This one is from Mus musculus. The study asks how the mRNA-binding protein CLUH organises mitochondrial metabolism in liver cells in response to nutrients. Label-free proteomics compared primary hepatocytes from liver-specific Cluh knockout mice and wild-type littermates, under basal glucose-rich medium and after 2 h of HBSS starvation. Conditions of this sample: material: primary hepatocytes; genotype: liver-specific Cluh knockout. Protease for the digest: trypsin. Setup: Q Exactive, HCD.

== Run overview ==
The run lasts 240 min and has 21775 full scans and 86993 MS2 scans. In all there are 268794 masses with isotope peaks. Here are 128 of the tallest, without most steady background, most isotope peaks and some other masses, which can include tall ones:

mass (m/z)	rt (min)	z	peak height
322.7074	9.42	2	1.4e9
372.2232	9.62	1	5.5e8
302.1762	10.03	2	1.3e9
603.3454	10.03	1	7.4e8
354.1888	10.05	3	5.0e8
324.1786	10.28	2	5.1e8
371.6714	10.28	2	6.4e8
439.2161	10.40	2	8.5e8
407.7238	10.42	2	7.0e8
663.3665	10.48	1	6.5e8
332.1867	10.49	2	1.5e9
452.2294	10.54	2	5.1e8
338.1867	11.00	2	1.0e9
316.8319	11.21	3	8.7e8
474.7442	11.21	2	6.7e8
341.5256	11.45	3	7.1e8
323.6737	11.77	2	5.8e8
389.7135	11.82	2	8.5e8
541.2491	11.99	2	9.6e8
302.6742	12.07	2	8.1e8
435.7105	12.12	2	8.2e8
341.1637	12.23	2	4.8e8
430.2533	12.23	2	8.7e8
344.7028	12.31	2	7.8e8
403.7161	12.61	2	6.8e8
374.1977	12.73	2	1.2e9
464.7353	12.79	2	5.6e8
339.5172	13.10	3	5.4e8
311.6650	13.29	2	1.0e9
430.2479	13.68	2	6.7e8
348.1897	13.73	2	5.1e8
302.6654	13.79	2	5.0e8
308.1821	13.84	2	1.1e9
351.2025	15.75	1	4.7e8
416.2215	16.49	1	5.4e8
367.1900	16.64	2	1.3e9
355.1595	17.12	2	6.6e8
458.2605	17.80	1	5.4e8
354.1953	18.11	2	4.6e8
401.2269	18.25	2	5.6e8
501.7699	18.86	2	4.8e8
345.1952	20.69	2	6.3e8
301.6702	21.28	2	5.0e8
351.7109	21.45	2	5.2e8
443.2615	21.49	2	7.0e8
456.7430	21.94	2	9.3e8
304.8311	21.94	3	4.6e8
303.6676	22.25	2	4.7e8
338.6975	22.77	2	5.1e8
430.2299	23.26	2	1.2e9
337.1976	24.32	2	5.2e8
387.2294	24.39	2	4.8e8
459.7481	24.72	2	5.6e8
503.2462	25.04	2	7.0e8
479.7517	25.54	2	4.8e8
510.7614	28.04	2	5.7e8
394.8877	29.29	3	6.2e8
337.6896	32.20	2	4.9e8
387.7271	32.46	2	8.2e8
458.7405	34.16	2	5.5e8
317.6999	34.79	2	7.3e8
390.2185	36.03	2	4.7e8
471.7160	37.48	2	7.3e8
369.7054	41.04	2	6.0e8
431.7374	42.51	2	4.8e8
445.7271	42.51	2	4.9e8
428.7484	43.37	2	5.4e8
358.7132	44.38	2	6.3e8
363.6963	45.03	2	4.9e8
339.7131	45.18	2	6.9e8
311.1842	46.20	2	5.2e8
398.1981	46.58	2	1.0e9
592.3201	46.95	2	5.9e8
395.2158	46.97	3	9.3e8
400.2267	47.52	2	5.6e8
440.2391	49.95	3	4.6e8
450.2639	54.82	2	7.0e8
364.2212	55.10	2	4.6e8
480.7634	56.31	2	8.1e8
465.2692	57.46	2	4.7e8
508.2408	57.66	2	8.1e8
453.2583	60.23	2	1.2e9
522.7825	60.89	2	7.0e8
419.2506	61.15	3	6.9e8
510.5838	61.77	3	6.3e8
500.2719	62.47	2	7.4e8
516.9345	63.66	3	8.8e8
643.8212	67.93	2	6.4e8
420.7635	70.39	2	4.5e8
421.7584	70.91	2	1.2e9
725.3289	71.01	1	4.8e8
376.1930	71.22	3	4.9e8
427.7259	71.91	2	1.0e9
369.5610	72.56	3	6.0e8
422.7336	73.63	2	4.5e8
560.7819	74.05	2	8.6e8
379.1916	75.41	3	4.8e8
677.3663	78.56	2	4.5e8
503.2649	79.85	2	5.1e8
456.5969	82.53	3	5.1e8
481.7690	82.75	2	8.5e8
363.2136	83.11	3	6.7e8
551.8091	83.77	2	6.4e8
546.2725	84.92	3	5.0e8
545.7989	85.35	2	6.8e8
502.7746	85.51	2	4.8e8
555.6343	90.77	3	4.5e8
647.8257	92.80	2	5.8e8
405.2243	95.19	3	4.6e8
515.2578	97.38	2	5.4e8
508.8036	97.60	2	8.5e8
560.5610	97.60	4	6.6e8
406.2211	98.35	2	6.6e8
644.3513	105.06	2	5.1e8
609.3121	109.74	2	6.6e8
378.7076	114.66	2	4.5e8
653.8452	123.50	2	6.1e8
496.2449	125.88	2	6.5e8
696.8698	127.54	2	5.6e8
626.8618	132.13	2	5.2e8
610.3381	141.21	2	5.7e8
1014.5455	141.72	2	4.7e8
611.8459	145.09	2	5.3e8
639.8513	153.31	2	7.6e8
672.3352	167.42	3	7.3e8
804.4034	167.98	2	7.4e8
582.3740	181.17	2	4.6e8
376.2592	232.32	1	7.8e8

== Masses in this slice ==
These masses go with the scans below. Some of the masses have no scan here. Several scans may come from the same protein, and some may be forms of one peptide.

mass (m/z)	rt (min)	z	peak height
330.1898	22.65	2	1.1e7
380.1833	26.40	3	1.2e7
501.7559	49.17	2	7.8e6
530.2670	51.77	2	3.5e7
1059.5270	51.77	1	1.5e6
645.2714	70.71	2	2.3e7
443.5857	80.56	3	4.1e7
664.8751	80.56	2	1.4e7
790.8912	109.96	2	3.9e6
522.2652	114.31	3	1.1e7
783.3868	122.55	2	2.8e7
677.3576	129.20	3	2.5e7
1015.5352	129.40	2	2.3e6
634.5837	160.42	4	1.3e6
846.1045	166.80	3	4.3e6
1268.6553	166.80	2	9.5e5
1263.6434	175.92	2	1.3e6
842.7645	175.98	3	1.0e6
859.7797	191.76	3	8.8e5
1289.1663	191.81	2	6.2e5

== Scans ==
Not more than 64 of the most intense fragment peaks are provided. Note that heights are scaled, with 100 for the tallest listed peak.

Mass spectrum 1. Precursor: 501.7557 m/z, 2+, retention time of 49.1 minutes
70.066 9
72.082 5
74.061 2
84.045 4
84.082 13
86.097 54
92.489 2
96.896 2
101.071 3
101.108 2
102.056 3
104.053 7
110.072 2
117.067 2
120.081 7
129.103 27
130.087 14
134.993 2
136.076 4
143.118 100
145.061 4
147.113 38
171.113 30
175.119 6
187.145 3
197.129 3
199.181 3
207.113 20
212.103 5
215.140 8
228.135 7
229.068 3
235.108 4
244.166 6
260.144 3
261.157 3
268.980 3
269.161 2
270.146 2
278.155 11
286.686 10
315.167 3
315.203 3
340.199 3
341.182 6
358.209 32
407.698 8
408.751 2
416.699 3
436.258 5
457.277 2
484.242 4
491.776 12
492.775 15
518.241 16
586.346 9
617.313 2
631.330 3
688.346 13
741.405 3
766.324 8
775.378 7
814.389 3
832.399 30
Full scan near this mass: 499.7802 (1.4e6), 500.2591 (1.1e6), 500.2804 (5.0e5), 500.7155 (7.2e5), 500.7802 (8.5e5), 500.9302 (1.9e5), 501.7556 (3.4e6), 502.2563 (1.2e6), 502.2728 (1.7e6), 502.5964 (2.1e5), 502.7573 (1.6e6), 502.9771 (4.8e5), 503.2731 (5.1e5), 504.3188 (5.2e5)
Best candidate: GLGSGIC[+57.0215]PNK (confidence 99%)
Matched peaks: Imm-P 70.066 | Imm-K-NH3 84.082 | Imm-L/I 86.097 | Imm-K 101.108 | int(GS-CO) 117.067 | y1-H2O 129.103 | y1-NH3 130.087 | a2 143.118 | int(GS) 145.061 | y1 147.113 | b2 171.113 | int(PN) 212.103 | b3 228.135 | y2 261.157 | b4 315.167 | y3-H2O 340.199 | y3-NH3 341.182 | y3 358.209 | y8-H2O++ 407.698 | y8++ 416.699 | y4 518.241 | y5 631.330 | y6 688.346 | y7 775.378 | y8-H2O 814.389 | y8 832.399

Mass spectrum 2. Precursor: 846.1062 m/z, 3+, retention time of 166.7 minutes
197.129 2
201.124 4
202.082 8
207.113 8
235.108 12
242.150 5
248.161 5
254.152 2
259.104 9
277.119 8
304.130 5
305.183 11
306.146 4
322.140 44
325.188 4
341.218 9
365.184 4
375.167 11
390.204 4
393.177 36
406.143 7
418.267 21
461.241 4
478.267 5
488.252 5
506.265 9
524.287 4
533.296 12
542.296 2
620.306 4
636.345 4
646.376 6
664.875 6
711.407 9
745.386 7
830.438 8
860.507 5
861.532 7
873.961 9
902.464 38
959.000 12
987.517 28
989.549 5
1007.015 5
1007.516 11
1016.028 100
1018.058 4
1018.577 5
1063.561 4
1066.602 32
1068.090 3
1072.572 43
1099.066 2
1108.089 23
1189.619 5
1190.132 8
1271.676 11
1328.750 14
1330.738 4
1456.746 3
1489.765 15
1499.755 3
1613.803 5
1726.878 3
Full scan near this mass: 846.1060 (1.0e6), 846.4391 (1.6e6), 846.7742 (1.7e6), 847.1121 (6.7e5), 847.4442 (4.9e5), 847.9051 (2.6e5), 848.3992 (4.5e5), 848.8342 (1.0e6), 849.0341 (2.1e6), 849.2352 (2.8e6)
Best candidate: SAYALGGLGSGIC[+57.0215]PN[+0.9840]KETLIDLGTK (confidence 80%)
Matched peaks: y4-NH3++ 201.124 | int(GSG) 202.082 | int(AY-CO) 207.113 | int(AY) 235.108 | int(ALG) 242.150 | y2 248.161 | b3-H2O 304.130 | y3 305.183 | int(AYA) 306.146 | b3 322.140 | int(LGGL) 341.218 | a4 365.184 | b4-H2O 375.167 | b4 393.177 | y4 418.267 | a5 478.267 | b5-H2O 488.252 | b5 506.265 | y5 533.296 | b7 620.306 | y6 646.376 | y13++ 745.386 | y15++ 830.438 | y8 860.507 | y16++ 873.961 | y17++ 902.464 | y18++ 959.000 | y19++ 987.517 | y9 989.549 | y20-H2O++ 1007.015 | y20-NH3++ 1007.516 | y20++ 1016.028 | y21-H2O++ 1063.561 | y21++ 1072.572 | y22++ 1108.089 | y23++ 1189.619 | y13 1489.765

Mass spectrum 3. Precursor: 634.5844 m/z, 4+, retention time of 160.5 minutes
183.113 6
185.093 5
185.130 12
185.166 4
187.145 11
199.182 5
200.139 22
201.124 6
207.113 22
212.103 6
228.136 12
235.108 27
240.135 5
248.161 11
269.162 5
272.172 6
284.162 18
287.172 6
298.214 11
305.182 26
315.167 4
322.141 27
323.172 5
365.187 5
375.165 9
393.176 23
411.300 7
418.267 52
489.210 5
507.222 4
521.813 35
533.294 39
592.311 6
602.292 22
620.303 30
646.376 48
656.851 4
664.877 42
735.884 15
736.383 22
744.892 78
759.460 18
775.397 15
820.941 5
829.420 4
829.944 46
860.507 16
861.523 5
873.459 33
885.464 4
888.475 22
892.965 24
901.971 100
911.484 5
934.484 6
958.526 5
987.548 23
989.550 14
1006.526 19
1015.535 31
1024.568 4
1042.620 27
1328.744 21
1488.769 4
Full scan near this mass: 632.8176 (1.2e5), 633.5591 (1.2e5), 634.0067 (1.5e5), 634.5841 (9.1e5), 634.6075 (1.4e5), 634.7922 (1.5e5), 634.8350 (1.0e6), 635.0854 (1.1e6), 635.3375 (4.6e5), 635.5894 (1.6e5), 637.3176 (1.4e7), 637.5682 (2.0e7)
Best candidate: SAYALGGLGSGIC[+57.0215]PNKETLIDLGTK (confidence 99%)
Matched peaks: int(AL) 185.130 | y4-NH3++ 201.124 | int(AY-CO) 207.113 | int(PN) 212.103 | int(LGG) 228.136 | int(AY) 235.108 | y2 248.161 | y3-H2O 287.172 | y3 305.182 | int(GLGS) 315.167 | b3 322.141 | b4-H2O 375.165 | b4 393.176 | y4 418.267 | y5 533.294 | a7 592.311 | b7-H2O 602.292 | b7 620.303 | y6 646.376 | y12++ 664.877 | y13-H2O++ 735.884 | y13-NH3++ 736.383 | y13++ 744.892 | y7 759.460 | y15-H2O++ 820.941 | y15++ 829.944 | y8 860.507 | y16++ 873.459 | y17-H2O++ 892.965 | y17++ 901.971 | y9 989.550 | y20-H2O++ 1006.526 | y20++ 1015.535 | y12 1328.744 | y13 1488.769

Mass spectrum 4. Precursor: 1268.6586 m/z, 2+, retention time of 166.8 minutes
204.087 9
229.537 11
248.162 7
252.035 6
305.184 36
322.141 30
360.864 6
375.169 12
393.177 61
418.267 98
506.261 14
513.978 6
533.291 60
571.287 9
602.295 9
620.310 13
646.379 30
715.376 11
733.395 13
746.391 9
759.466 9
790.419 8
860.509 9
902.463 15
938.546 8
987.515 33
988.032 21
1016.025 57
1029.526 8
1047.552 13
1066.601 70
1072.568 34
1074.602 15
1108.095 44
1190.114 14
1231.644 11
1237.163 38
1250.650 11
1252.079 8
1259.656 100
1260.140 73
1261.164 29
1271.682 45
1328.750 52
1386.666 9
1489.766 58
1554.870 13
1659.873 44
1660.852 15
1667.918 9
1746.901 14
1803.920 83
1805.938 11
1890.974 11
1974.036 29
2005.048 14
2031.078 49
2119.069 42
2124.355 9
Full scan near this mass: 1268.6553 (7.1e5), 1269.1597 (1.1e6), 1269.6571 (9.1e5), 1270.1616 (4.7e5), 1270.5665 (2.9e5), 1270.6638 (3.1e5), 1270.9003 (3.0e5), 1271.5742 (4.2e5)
Against scan 3, the neutral mass is about 0.99 Da heavier. Shared peaks include scan 3's b7, y2, y3, y4, y5, y6, y7 and y8. Moved by the same mass, divided by the ion's charge: scan 3's y13 to 1489.766, y17++ to 902.463, y20++ to 1016.025.
Best candidate: SAYALGGLGSGIC[+57.0215]PN[+0.9840]KETLIDLGTK (confidence 90%)
Matched peaks: y2 248.162 | y3 305.184 | b3 322.141 | b4-H2O 375.169 | b4 393.177 | y4 418.267 | b5 506.261 | y5 533.291 | b7-H2O 602.295 | b7 620.310 | y6 646.379 | b8-H2O 715.376 | b8 733.395 | y7 759.466 | b9 790.419 | y8 860.509 | y17++ 902.463 | y19++ 987.515 | y20++ 1016.025 | b12-H2O 1029.526 | b12 1047.552 | y21++ 1072.568 | y22++ 1108.095 | p-H2O++ 1259.656 | p-NH3++ 1260.140 | y13 1489.766 | y15 1659.873 | y16 1746.901 | y17 1803.920 | y19 1974.036 | y20 2031.078 | b21 2119.069

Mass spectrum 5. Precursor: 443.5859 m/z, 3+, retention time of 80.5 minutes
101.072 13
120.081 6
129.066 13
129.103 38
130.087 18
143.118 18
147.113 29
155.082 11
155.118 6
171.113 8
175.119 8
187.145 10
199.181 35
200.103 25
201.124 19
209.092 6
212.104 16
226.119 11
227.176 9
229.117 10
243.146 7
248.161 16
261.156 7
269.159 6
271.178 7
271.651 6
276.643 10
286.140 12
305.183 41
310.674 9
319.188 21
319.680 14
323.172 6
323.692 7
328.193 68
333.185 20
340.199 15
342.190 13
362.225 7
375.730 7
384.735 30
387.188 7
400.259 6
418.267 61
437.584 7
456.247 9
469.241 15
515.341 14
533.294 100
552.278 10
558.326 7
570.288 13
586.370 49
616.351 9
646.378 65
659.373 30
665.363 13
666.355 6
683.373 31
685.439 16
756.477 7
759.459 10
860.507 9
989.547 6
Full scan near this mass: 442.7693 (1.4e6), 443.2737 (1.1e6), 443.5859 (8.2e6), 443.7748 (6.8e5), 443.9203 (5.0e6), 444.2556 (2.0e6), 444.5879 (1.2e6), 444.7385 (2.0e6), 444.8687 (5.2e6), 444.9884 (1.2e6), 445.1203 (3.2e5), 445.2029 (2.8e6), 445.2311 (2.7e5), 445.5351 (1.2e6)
Against scan 3, this peptide measures about 1206.57 Da lighter. Shared peaks include scan 3's y2, y3, y4, y5, y6, y7, y8 and y9.
Best candidate: PNKETLIDLGTK (confidence 99%)
Matched peaks: y1-H2O 129.103 | y1-NH3 130.087 | int(LG-CO) 143.118 | y1 147.113 | int(LG) 171.113 | int(LI-CO) 199.181 | y4-NH3++ 201.124 | b2 212.104 | b4-H2O++ 226.119 | int(LI) 227.176 | int(ID) 229.117 | int(NK) 243.146 | y2 248.161 | b5-H2O++ 276.643 | int(DLG) 286.140 | y3 305.183 | b3-NH3 323.172 | y6++ 323.692 | b6-H2O++ 333.185 | b3 340.199 | b6++ 342.190 | int(DLGT) 387.188 | y4-H2O 400.259 | y4 418.267 | p-H2O+++ 437.584 | b8++ 456.247 | b4 469.241 | y5 533.294 | b5-H2O 552.278 | b5 570.288 | y11++ 616.351 | y6 646.378 | b6-H2O 665.363 | b6 683.373 | y7 759.459 | y8 860.507 | y9 989.547

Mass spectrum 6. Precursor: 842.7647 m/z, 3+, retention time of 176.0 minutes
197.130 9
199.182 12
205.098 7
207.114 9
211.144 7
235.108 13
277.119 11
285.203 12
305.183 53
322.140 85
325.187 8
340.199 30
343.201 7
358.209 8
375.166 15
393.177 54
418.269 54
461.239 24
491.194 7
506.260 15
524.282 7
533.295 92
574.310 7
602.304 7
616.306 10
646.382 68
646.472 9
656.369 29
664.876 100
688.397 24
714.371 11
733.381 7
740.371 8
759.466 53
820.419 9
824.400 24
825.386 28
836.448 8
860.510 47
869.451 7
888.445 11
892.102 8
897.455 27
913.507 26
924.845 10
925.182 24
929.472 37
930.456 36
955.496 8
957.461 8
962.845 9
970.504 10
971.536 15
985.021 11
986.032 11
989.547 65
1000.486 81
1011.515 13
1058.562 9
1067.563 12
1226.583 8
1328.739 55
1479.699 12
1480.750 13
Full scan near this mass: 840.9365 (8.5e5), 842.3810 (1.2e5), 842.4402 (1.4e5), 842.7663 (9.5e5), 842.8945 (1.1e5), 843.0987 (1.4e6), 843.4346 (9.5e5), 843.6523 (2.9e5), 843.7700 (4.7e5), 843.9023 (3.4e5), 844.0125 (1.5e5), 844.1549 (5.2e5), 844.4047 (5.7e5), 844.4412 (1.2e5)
Against scan 3, this peptide measures about 9.04 Da lighter. Recurring here: that scan's y4, y5, y6, y7, y8, y9, y12 and y12++. Shifted by that mass, divided by the ion's charge: that scan's y13++ to 740.371, y17++ to 897.455.
Best candidate: SAYALGGLGSGIC[+47.9847]PNKETLIDLGTK (confidence 90%)
Matched peaks: int(AY-CO) 207.114 | int(AY) 235.108 | y3 305.183 | b3 322.140 | int(PNK) 340.199 | b4-H2O 375.166 | b4 393.177 | y4 418.269 | int(C[+47.9847]PNK) 491.194 | b5 506.260 | y5 533.295 | b7-H2O 602.304 | y6 646.382 | y12-NH3++ 656.369 | y12++ 664.876 | b8 733.381 | y13++ 740.371 | y7 759.466 | b17-NH3++ 825.386 | y8 860.510 | y17-H2O++ 888.445 | y17++ 897.455 | y9-H2O 971.536 | y9 989.547 | y21-H2O++ 1058.562 | y21++ 1067.563 | y12 1328.739

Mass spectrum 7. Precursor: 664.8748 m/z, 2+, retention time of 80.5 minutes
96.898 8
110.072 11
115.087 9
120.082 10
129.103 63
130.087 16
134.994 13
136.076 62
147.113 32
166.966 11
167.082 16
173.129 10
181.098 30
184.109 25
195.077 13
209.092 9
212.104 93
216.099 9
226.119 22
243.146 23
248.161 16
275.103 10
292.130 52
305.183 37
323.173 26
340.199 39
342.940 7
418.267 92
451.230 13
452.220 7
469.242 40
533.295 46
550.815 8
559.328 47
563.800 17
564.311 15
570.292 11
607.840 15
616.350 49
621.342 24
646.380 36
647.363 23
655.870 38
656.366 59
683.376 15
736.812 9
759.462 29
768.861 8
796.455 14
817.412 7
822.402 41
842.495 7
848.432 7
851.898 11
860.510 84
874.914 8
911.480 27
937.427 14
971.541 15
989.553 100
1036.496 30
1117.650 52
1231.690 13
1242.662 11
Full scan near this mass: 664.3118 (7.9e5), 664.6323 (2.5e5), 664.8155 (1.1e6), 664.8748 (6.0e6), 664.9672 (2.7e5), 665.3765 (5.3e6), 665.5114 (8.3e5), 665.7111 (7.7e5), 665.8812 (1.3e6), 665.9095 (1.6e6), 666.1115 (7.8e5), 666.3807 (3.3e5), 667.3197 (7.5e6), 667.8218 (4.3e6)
The same neutral mass as scan 5, in a different charge state and at about the same time. Shared peaks include scan 5's y3, y4, y5, y6, y7, y8, y9 and y11++.
Best candidate: PNKETLIDLGTK (confidence 99%)
Matched peaks: y1-H2O 129.103 | y1-NH3 130.087 | y1 147.113 | a2 184.109 | b2-NH3 195.077 | b2 212.104 | int(NK) 243.146 | y2 248.161 | y3 305.183 | b3-NH3 323.173 | b3 340.199 | y4 418.267 | b4-H2O 451.230 | b4-NH3 452.220 | b4 469.242 | y5 533.295 | y10-NH3++ 550.815 | y10++ 559.328 | b5 570.292 | y11-NH3++ 607.840 | y11++ 616.350 | y6 646.380 | p-H2O++ 655.870 | p-NH3++ 656.366 | b6 683.376 | y7 759.462 | b7 796.455 | y8-H2O 842.495 | y8 860.510 | b8 911.480 | y9-H2O 971.541 | y9 989.553 | y10 1117.650 | y11 1231.690

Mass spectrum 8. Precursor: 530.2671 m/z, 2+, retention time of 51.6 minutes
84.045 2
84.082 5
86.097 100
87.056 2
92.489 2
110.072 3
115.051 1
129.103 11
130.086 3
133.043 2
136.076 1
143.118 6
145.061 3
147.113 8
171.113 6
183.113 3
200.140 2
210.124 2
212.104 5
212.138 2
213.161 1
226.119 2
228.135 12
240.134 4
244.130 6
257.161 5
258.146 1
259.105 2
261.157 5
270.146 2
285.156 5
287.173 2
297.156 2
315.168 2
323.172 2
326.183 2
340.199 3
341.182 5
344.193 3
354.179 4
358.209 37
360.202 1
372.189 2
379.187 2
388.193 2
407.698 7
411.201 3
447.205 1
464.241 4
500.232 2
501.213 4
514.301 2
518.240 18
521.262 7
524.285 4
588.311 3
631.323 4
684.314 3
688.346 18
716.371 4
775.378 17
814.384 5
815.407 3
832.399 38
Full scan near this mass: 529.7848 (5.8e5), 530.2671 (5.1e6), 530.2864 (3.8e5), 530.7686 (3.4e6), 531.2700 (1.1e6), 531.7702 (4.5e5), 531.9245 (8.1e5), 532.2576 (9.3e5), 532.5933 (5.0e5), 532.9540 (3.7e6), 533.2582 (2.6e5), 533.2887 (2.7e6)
Against scan 1, the neutral mass is about 57.02 Da heavier. Recurring here: scan 1's y1, y2, y3, y4, y5, y6, y7 and y8. Shifted by that mass: scan 1's b2 to 228.135 (b3 here), b3 to 285.156 (b4 here), b4 to 372.189 (b5 here).
Best candidate: GGLGSGIC[+57.0215]PNK (confidence 99%)
Matched peaks: Imm-K-NH3 84.082 | Imm-L/I 86.097 | a2 87.056 | b2 115.051 | y1-H2O 129.103 | y1-NH3 130.086 | Imm-C(cam) 133.043 | int(GL-CO) 143.118 | int(GS) 145.061 | y1 147.113 | int(GL) 171.113 | a3 200.140 | b3-H2O 210.124 | int(PN) 212.104 | b3 228.135 | int(LGS-H2O) 240.134 | y2-NH3 244.130 | a4 257.161 | int(LGS) 258.146 | y2 261.157 | b4 285.156 | int(GLGS) 315.168 | y3-H2O 340.199 | y3-NH3 341.182 | a5 344.193 | b5-H2O 354.179 | y3 358.209 | b5 372.189 | y7-H2O++ 379.187 | y7++ 388.193 | y8-H2O++ 407.698 | b6-H2O 411.201 | y9-H2O++ 464.241 | y4-H2O 500.232 | y4-NH3 501.213 | y4 518.240 | p-H2O++ 521.262 | b7-H2O 524.285 | y5 631.323 | b8-H2O 684.314 | y6 688.346 | y7 775.378 | y8-H2O 814.384 | y8 832.399

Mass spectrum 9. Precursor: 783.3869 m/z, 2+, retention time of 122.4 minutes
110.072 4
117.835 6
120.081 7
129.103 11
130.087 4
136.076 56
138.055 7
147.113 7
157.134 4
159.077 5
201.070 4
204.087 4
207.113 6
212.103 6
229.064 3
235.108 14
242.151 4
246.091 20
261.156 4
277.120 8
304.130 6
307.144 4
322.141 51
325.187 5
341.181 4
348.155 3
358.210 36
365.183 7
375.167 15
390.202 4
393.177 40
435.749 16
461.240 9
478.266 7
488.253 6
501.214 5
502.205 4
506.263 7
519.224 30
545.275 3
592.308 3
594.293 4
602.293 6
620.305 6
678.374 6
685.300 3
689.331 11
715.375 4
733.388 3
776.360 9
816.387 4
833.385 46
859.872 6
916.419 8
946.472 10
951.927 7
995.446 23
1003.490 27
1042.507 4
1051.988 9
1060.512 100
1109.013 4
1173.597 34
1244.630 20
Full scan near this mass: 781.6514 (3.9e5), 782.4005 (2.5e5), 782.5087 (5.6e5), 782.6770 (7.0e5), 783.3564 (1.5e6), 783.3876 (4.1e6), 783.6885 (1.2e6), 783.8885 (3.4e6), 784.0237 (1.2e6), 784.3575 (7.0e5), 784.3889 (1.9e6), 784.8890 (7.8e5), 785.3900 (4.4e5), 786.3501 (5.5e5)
Relative to scan 4, the neutral mass is about 970.54 Da lighter. Recurring here: scan 4's b3, b4, b5, b7 and b8. Moved by the same mass: scan 4's y13 to 519.224 (y4 here), y15 to 689.331 (y6 here), y16 to 776.360 (y7 here), y17 to 833.385 (y8 here), y19 to 1003.490 (y10 here).
Best candidate: SAYALGGLGSGIC[+57.0215]PN[+0.9840]K (confidence 65%)
Matched peaks: y1-H2O 129.103 | y1-NH3 130.087 | Imm-Y 136.076 | y1 147.113 | b2 159.077 | int(AY-CO) 207.113 | int(AY) 235.108 | int(ALG) 242.151 | b3-H2O 304.130 | b3 322.141 | y3-H2O 341.181 | a4 365.183 | b4-H2O 375.167 | b4 393.177 | a5 478.266 | b5-H2O 488.253 | y4-H2O 501.214 | b5 506.263 | y4 519.224 | b6-H2O 545.275 | a7 592.308 | b7-H2O 602.293 | b7 620.305 | y6 689.331 | b8-H2O 715.375 | b8 733.388 | y7 776.360 | y8 833.385 | y9 946.472 | y10 1003.490 | y11-H2O 1042.507 | y11 1060.512 | y12 1173.597 | y13 1244.630

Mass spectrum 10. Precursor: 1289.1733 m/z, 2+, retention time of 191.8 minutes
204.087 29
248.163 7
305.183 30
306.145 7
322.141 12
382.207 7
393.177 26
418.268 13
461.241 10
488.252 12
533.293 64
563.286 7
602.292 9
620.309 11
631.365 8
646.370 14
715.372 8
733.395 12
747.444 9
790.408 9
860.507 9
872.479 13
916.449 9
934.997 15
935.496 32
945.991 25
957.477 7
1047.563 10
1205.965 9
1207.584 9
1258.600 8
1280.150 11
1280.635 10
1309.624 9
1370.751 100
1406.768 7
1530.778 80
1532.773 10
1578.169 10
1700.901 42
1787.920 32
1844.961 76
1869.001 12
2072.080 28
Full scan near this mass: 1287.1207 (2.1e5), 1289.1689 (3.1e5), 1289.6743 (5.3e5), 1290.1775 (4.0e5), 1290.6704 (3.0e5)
Compared with scan 3, the neutral mass is about 42.02 Da heavier. Shared peaks include scan 3's b4, b7, y2, y3, y4, y5, y6 and y8. Shifted by that mass: scan 3's y12 to 1370.751, y13 to 1530.778.
Best candidate: SAYALGGLGSGIC[+57.0215]PNK[+42.0106]ETLIDLGTK (confidence 90%)
Matched peaks: y2 248.163 | y3 305.183 | int(AYA) 306.145 | b3 322.141 | int(PNK[+42.0106]) 382.207 | b4 393.177 | y4 418.268 | b5-H2O 488.252 | y5 533.293 | b6 563.286 | b7-H2O 602.292 | b7 620.309 | y6 646.370 | b8-H2O 715.372 | b8 733.395 | b9 790.408 | y8 860.507 | b11-H2O 916.449 | b19-H2O++ 957.477 | b12 1047.563 | b13 1207.584 | p-H2O++ 1280.150 | p-NH3++ 1280.635 | y12 1370.751 | y13 1530.778 | y15 1700.901 | y16 1787.920 | y17 1844.961 | y20 2072.080

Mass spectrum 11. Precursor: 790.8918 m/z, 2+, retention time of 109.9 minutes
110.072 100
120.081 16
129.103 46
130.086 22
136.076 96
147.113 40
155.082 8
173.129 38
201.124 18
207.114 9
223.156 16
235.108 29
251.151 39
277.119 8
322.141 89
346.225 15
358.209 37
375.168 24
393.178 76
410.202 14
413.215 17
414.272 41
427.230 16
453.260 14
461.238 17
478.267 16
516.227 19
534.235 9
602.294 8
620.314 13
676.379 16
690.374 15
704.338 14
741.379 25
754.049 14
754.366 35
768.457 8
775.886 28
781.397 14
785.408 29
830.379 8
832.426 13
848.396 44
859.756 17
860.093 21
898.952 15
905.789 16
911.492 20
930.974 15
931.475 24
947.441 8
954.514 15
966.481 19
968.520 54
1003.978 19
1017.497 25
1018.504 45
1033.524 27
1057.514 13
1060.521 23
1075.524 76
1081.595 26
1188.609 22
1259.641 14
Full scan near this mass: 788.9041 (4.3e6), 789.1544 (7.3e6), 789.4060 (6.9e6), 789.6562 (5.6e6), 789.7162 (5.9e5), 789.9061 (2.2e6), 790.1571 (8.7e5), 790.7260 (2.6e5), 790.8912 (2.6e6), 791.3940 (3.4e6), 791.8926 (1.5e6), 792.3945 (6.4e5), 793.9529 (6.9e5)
Relative to scan 3, this peptide measures about 954.54 Da lighter. Shared peaks include that scan's b3 and b4. Shifted by that mass: scan 3's y13 to 534.235 (y4 here).
Best candidate: SAYALGGLGSGIC[+57.0215]P[+15.9949]NK (confidence 65%)
Matched peaks: y1-H2O 129.103 | y1-NH3 130.086 | Imm-Y 136.076 | y1 147.113 | b3 322.141 | b4-H2O 375.168 | b4 393.178 | y4-H2O 516.227 | y4 534.235 | b7-H2O 602.294 | y6 704.338 | y8-H2O 830.379 | y8 848.396 | y10 1018.504 | y11-H2O 1057.514 | y11 1075.524 | y12 1188.609 | y13 1259.641

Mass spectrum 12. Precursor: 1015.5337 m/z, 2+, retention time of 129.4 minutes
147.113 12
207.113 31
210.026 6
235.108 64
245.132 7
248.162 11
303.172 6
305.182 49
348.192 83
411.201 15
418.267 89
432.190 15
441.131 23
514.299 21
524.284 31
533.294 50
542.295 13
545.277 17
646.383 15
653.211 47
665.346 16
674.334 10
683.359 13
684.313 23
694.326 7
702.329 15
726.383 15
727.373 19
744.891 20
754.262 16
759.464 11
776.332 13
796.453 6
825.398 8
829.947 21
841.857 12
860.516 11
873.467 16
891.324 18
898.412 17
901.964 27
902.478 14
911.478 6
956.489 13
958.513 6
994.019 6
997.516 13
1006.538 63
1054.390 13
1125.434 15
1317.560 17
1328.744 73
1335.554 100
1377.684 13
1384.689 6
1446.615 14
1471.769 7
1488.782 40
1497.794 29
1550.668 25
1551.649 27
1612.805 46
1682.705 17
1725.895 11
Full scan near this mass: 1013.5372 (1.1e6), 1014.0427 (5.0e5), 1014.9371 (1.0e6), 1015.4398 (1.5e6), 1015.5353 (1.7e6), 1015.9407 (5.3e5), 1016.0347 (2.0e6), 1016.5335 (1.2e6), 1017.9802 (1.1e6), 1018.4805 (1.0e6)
Against scan 3, the neutral mass is about 505.26 Da lighter. The peaks in common include that scan's y7, y8, y12, y13, y13++, y15++, y16++ and y17++.
Best candidate: GGLGSGIC[+57.0215]PNKETLIDLGTK (confidence 99%)
Matched peaks: y1 147.113 | y2 248.162 | y3 305.182 | b6-H2O 411.201 | y4 418.267 | a7 514.299 | b7-H2O 524.284 | y5 533.294 | b7 542.295 | y6 646.383 | a8 674.334 | b8-H2O 684.313 | b8 702.329 | y13++ 744.891 | y7 759.464 | y15++ 829.947 | y8 860.516 | y16++ 873.467 | y17++ 901.964 | y18++ 958.513 | p-H2O++ 1006.538 | y12 1328.744 | b14 1384.689 | y13-NH3 1471.769 | y13 1488.782 | b15 1497.794 | b16 1612.805 | b17 1725.895

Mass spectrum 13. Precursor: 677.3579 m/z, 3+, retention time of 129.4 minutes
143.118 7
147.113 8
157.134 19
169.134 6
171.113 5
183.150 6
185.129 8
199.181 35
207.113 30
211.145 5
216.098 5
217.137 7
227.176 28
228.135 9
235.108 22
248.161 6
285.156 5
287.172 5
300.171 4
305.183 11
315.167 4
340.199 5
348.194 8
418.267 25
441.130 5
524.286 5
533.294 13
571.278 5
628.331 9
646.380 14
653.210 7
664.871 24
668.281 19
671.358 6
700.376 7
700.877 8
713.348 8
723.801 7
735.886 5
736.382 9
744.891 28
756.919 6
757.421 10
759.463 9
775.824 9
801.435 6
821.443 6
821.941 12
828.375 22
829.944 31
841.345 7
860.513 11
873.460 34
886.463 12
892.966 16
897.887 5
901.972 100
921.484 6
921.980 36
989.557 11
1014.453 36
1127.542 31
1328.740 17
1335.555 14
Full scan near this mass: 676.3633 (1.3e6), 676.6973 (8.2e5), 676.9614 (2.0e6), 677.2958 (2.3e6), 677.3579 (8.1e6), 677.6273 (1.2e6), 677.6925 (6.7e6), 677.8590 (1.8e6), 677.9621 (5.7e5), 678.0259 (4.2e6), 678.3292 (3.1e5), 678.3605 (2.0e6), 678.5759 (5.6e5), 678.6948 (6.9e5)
Same neutral mass as scan 12, in a different charge state and at about the same time. Recurring here: that scan's y6, y7, y8, y12, y13++, y15++, y16++ and y17++.
Best candidate: GGLGSGIC[+57.0215]PNKETLIDLGTK (confidence 99%)
Matched peaks: int(GL-CO) 143.118 | y1 147.113 | int(GL) 171.113 | int(LI-CO) 199.181 | int(LI) 227.176 | b3 228.135 | y2 248.161 | b4 285.156 | y3-H2O 287.172 | y3 305.183 | int(GLGS) 315.167 | int(PNK) 340.199 | y4 418.267 | b7-H2O 524.286 | y5 533.294 | y6 646.380 | y12++ 664.871 | p-H2O+++ 671.358 | y13-H2O++ 735.886 | y13-NH3++ 736.382 | y13++ 744.891 | y7 759.463 | y14++ 801.435 | y15++ 829.944 | y8 860.513 | y16++ 873.460 | y17-H2O++ 892.966 | y17++ 901.972 | y9 989.557 | y12 1328.740

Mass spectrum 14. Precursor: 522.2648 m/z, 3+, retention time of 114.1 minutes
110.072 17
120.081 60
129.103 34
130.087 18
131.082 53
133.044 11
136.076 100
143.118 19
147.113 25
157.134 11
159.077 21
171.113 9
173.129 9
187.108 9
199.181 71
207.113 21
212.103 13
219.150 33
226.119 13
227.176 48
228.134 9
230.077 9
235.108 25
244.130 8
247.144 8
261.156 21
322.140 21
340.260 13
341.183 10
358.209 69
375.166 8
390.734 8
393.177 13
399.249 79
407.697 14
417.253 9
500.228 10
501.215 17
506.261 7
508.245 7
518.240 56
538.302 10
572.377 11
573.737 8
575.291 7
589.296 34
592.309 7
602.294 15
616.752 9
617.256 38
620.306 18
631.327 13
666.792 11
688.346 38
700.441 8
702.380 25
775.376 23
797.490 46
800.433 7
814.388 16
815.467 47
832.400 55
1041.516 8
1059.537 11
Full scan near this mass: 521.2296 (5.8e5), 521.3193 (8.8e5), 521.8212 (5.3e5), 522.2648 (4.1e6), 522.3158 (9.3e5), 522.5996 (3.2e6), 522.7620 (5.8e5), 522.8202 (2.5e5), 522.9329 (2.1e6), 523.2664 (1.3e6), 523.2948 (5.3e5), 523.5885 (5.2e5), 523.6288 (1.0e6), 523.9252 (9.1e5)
Relative to scan 8, this peptide measures about 505.25 Da heavier. Shared peaks include scan 8's y1, y2, y3, y4, y5, y6, y7 and y8. Shifted by that mass: that scan's b2 to 620.306 (b7 here).
Best candidate: SAYALGGLGSGIC[+57.0215]PNK (confidence 99%)
Matched peaks: y1-H2O 129.103 | y1-NH3 130.087 | y2++ 131.082 | Imm-C(cam) 133.044 | Imm-Y 136.076 | int(LG-CO) 143.118 | y1 147.113 | b2 159.077 | int(LG) 171.113 | int(AY-CO) 207.113 | int(PN) 212.103 | int(LGG) 228.134 | int(AY) 235.108 | y2-NH3 244.130 | y2 261.156 | b3 322.140 | y3-NH3 341.183 | y3 358.209 | b4-H2O 375.166 | b4 393.177 | y8-H2O++ 407.697 | y4-H2O 500.228 | y4-NH3 501.215 | b5 506.261 | y4 518.240 | a7 592.309 | b7-H2O 602.294 | b7 620.306 | y5 631.327 | y6 688.346 | y7 775.376 | y8-H2O 814.388 | y8 832.400 | y11-H2O 1041.516 | y11 1059.537

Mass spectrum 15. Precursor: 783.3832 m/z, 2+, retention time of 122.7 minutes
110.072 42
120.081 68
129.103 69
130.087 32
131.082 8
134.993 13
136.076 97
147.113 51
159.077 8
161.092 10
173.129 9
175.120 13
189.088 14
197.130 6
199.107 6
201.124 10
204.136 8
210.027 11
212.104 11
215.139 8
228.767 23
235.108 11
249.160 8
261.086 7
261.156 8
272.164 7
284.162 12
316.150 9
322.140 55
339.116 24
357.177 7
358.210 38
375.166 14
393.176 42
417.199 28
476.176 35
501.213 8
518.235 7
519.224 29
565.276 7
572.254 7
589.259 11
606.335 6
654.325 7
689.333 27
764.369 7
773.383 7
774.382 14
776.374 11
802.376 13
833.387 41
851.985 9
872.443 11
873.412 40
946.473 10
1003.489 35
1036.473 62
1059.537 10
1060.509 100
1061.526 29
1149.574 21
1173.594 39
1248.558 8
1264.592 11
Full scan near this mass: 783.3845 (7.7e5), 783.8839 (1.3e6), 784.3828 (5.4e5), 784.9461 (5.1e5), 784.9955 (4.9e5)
Best candidate: SAYALGGLGSGIC[+57.0215]PN[+0.9840]K (confidence 45%)
Matched peaks: y1-H2O 129.103 | y1-NH3 130.087 | a2 131.082 | Imm-Y 136.076 | y1 147.113 | b2 159.077 | int(AY) 235.108 | b3 322.140 | b4-H2O 375.166 | b4 393.176 | y8++ 417.199 | y4-H2O 501.213 | y4 519.224 | y6 689.333 | p-H2O++ 774.382 | y7 776.374 | y8 833.387 | y9 946.473 | y10 1003.489 | y11 1060.509 | y12 1173.594

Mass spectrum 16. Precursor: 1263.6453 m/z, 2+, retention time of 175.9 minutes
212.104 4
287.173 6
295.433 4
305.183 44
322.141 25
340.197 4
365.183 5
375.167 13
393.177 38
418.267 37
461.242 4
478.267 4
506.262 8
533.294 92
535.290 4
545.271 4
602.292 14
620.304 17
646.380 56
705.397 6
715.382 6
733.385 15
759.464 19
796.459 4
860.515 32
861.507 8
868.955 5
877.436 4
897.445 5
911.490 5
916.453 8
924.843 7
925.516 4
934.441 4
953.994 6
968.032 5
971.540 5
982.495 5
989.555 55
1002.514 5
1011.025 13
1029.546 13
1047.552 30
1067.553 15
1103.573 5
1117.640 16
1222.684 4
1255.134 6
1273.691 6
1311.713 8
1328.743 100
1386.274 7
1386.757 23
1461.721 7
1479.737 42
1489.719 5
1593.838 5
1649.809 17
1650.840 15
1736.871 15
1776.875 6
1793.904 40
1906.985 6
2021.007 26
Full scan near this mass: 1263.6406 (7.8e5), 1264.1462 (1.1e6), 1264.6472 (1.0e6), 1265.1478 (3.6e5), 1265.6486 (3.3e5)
The same neutral mass as scan 6, at another charge and at about the same time. The peaks in common include that scan's y5, y6, y7, y8, y9, y12, y17++ and y21++.
Best candidate: SAYALGGLGSGIC[+47.9847]PNKETLIDLGTK (confidence 90%)
Matched peaks: int(PN) 212.104 | y3-H2O 287.173 | y3 305.183 | b3 322.141 | int(PNK) 340.197 | a4 365.183 | b4-H2O 375.167 | b4 393.177 | y4 418.267 | a5 478.267 | b5 506.262 | y5 533.294 | b6-H2O 545.271 | b7-H2O 602.292 | b7 620.304 | y6 646.380 | a8 705.397 | b8-H2O 715.382 | b8 733.385 | y7 759.464 | y8 860.515 | y16++ 868.955 | b10 877.436 | y17++ 897.445 | b11-H2O 916.453 | y18++ 953.994 | y9-H2O 971.540 | y19++ 982.495 | y9 989.555 | y20-NH3++ 1002.514 | y20++ 1011.025 | b12-H2O 1029.546 | b12 1047.552 | y21++ 1067.553 | y10 1117.640 | p-NH3++ 1255.134 | y12-NH3 1311.713 | y12 1328.743 | y13-H2O 1461.721 | y13 1479.737 | y16 1736.871 | y17-NH3 1776.875 | y17 1793.904 | y18 1906.985 | y20 2021.007

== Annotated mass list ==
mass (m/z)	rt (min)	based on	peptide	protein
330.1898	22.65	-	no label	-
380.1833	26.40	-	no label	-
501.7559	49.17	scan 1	GLGSGIC[+57.0215]PNK	Cps1
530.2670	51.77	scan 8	GGLGSGIC[+57.0215]PNK	Cps1
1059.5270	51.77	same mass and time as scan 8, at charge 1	GGLGSGIC[+57.0215]PNK	Cps1
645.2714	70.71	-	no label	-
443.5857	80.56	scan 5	PNKETLIDLGTK	Cps1
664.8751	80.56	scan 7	PNKETLIDLGTK	Cps1
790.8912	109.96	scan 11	SAYALGGLGSGIC[+57.0215]P[+15.9949]NK (uncertain)	Cps1, if the peptide is right
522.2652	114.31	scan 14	SAYALGGLGSGIC[+57.0215]PNK	Cps1
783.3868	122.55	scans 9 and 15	SAYALGGLGSGIC[+57.0215]PN[+0.9840]K (uncertain)	Cps1, if the peptide is right
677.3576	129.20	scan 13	GGLGSGIC[+57.0215]PNKETLIDLGTK	Cps1
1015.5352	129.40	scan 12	GGLGSGIC[+57.0215]PNKETLIDLGTK	Cps1
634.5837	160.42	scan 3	SAYALGGLGSGIC[+57.0215]PNKETLIDLGTK	Cps1
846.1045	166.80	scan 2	SAYALGGLGSGIC[+57.0215]PN[+0.9840]KETLIDLGTK (uncertain)	Cps1, if the peptide is right
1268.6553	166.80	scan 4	SAYALGGLGSGIC[+57.0215]PN[+0.9840]KETLIDLGTK	Cps1
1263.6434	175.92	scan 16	SAYALGGLGSGIC[+47.9847]PNKETLIDLGTK	Cps1
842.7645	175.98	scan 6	SAYALGGLGSGIC[+47.9847]PNKETLIDLGTK	Cps1
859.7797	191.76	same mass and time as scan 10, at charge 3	SAYALGGLGSGIC[+57.0215]PNK[+42.0106]ETLIDLGTK	Cps1
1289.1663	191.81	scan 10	SAYALGGLGSGIC[+57.0215]PNK[+42.0106]ETLIDLGTK	Cps1

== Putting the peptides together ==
- Scans 1, 3, 4, 5, 6, 7, 8, 10, 12, 13, 14 and 16: 6 peptides of Carbamoyl-phosphate synthase [ammonia], mitochondrial (Cps1, Q8C196). These scans cover residues 588-612 of its 1500 residues. Scans 2, 9, 11 and 15 may belong here too.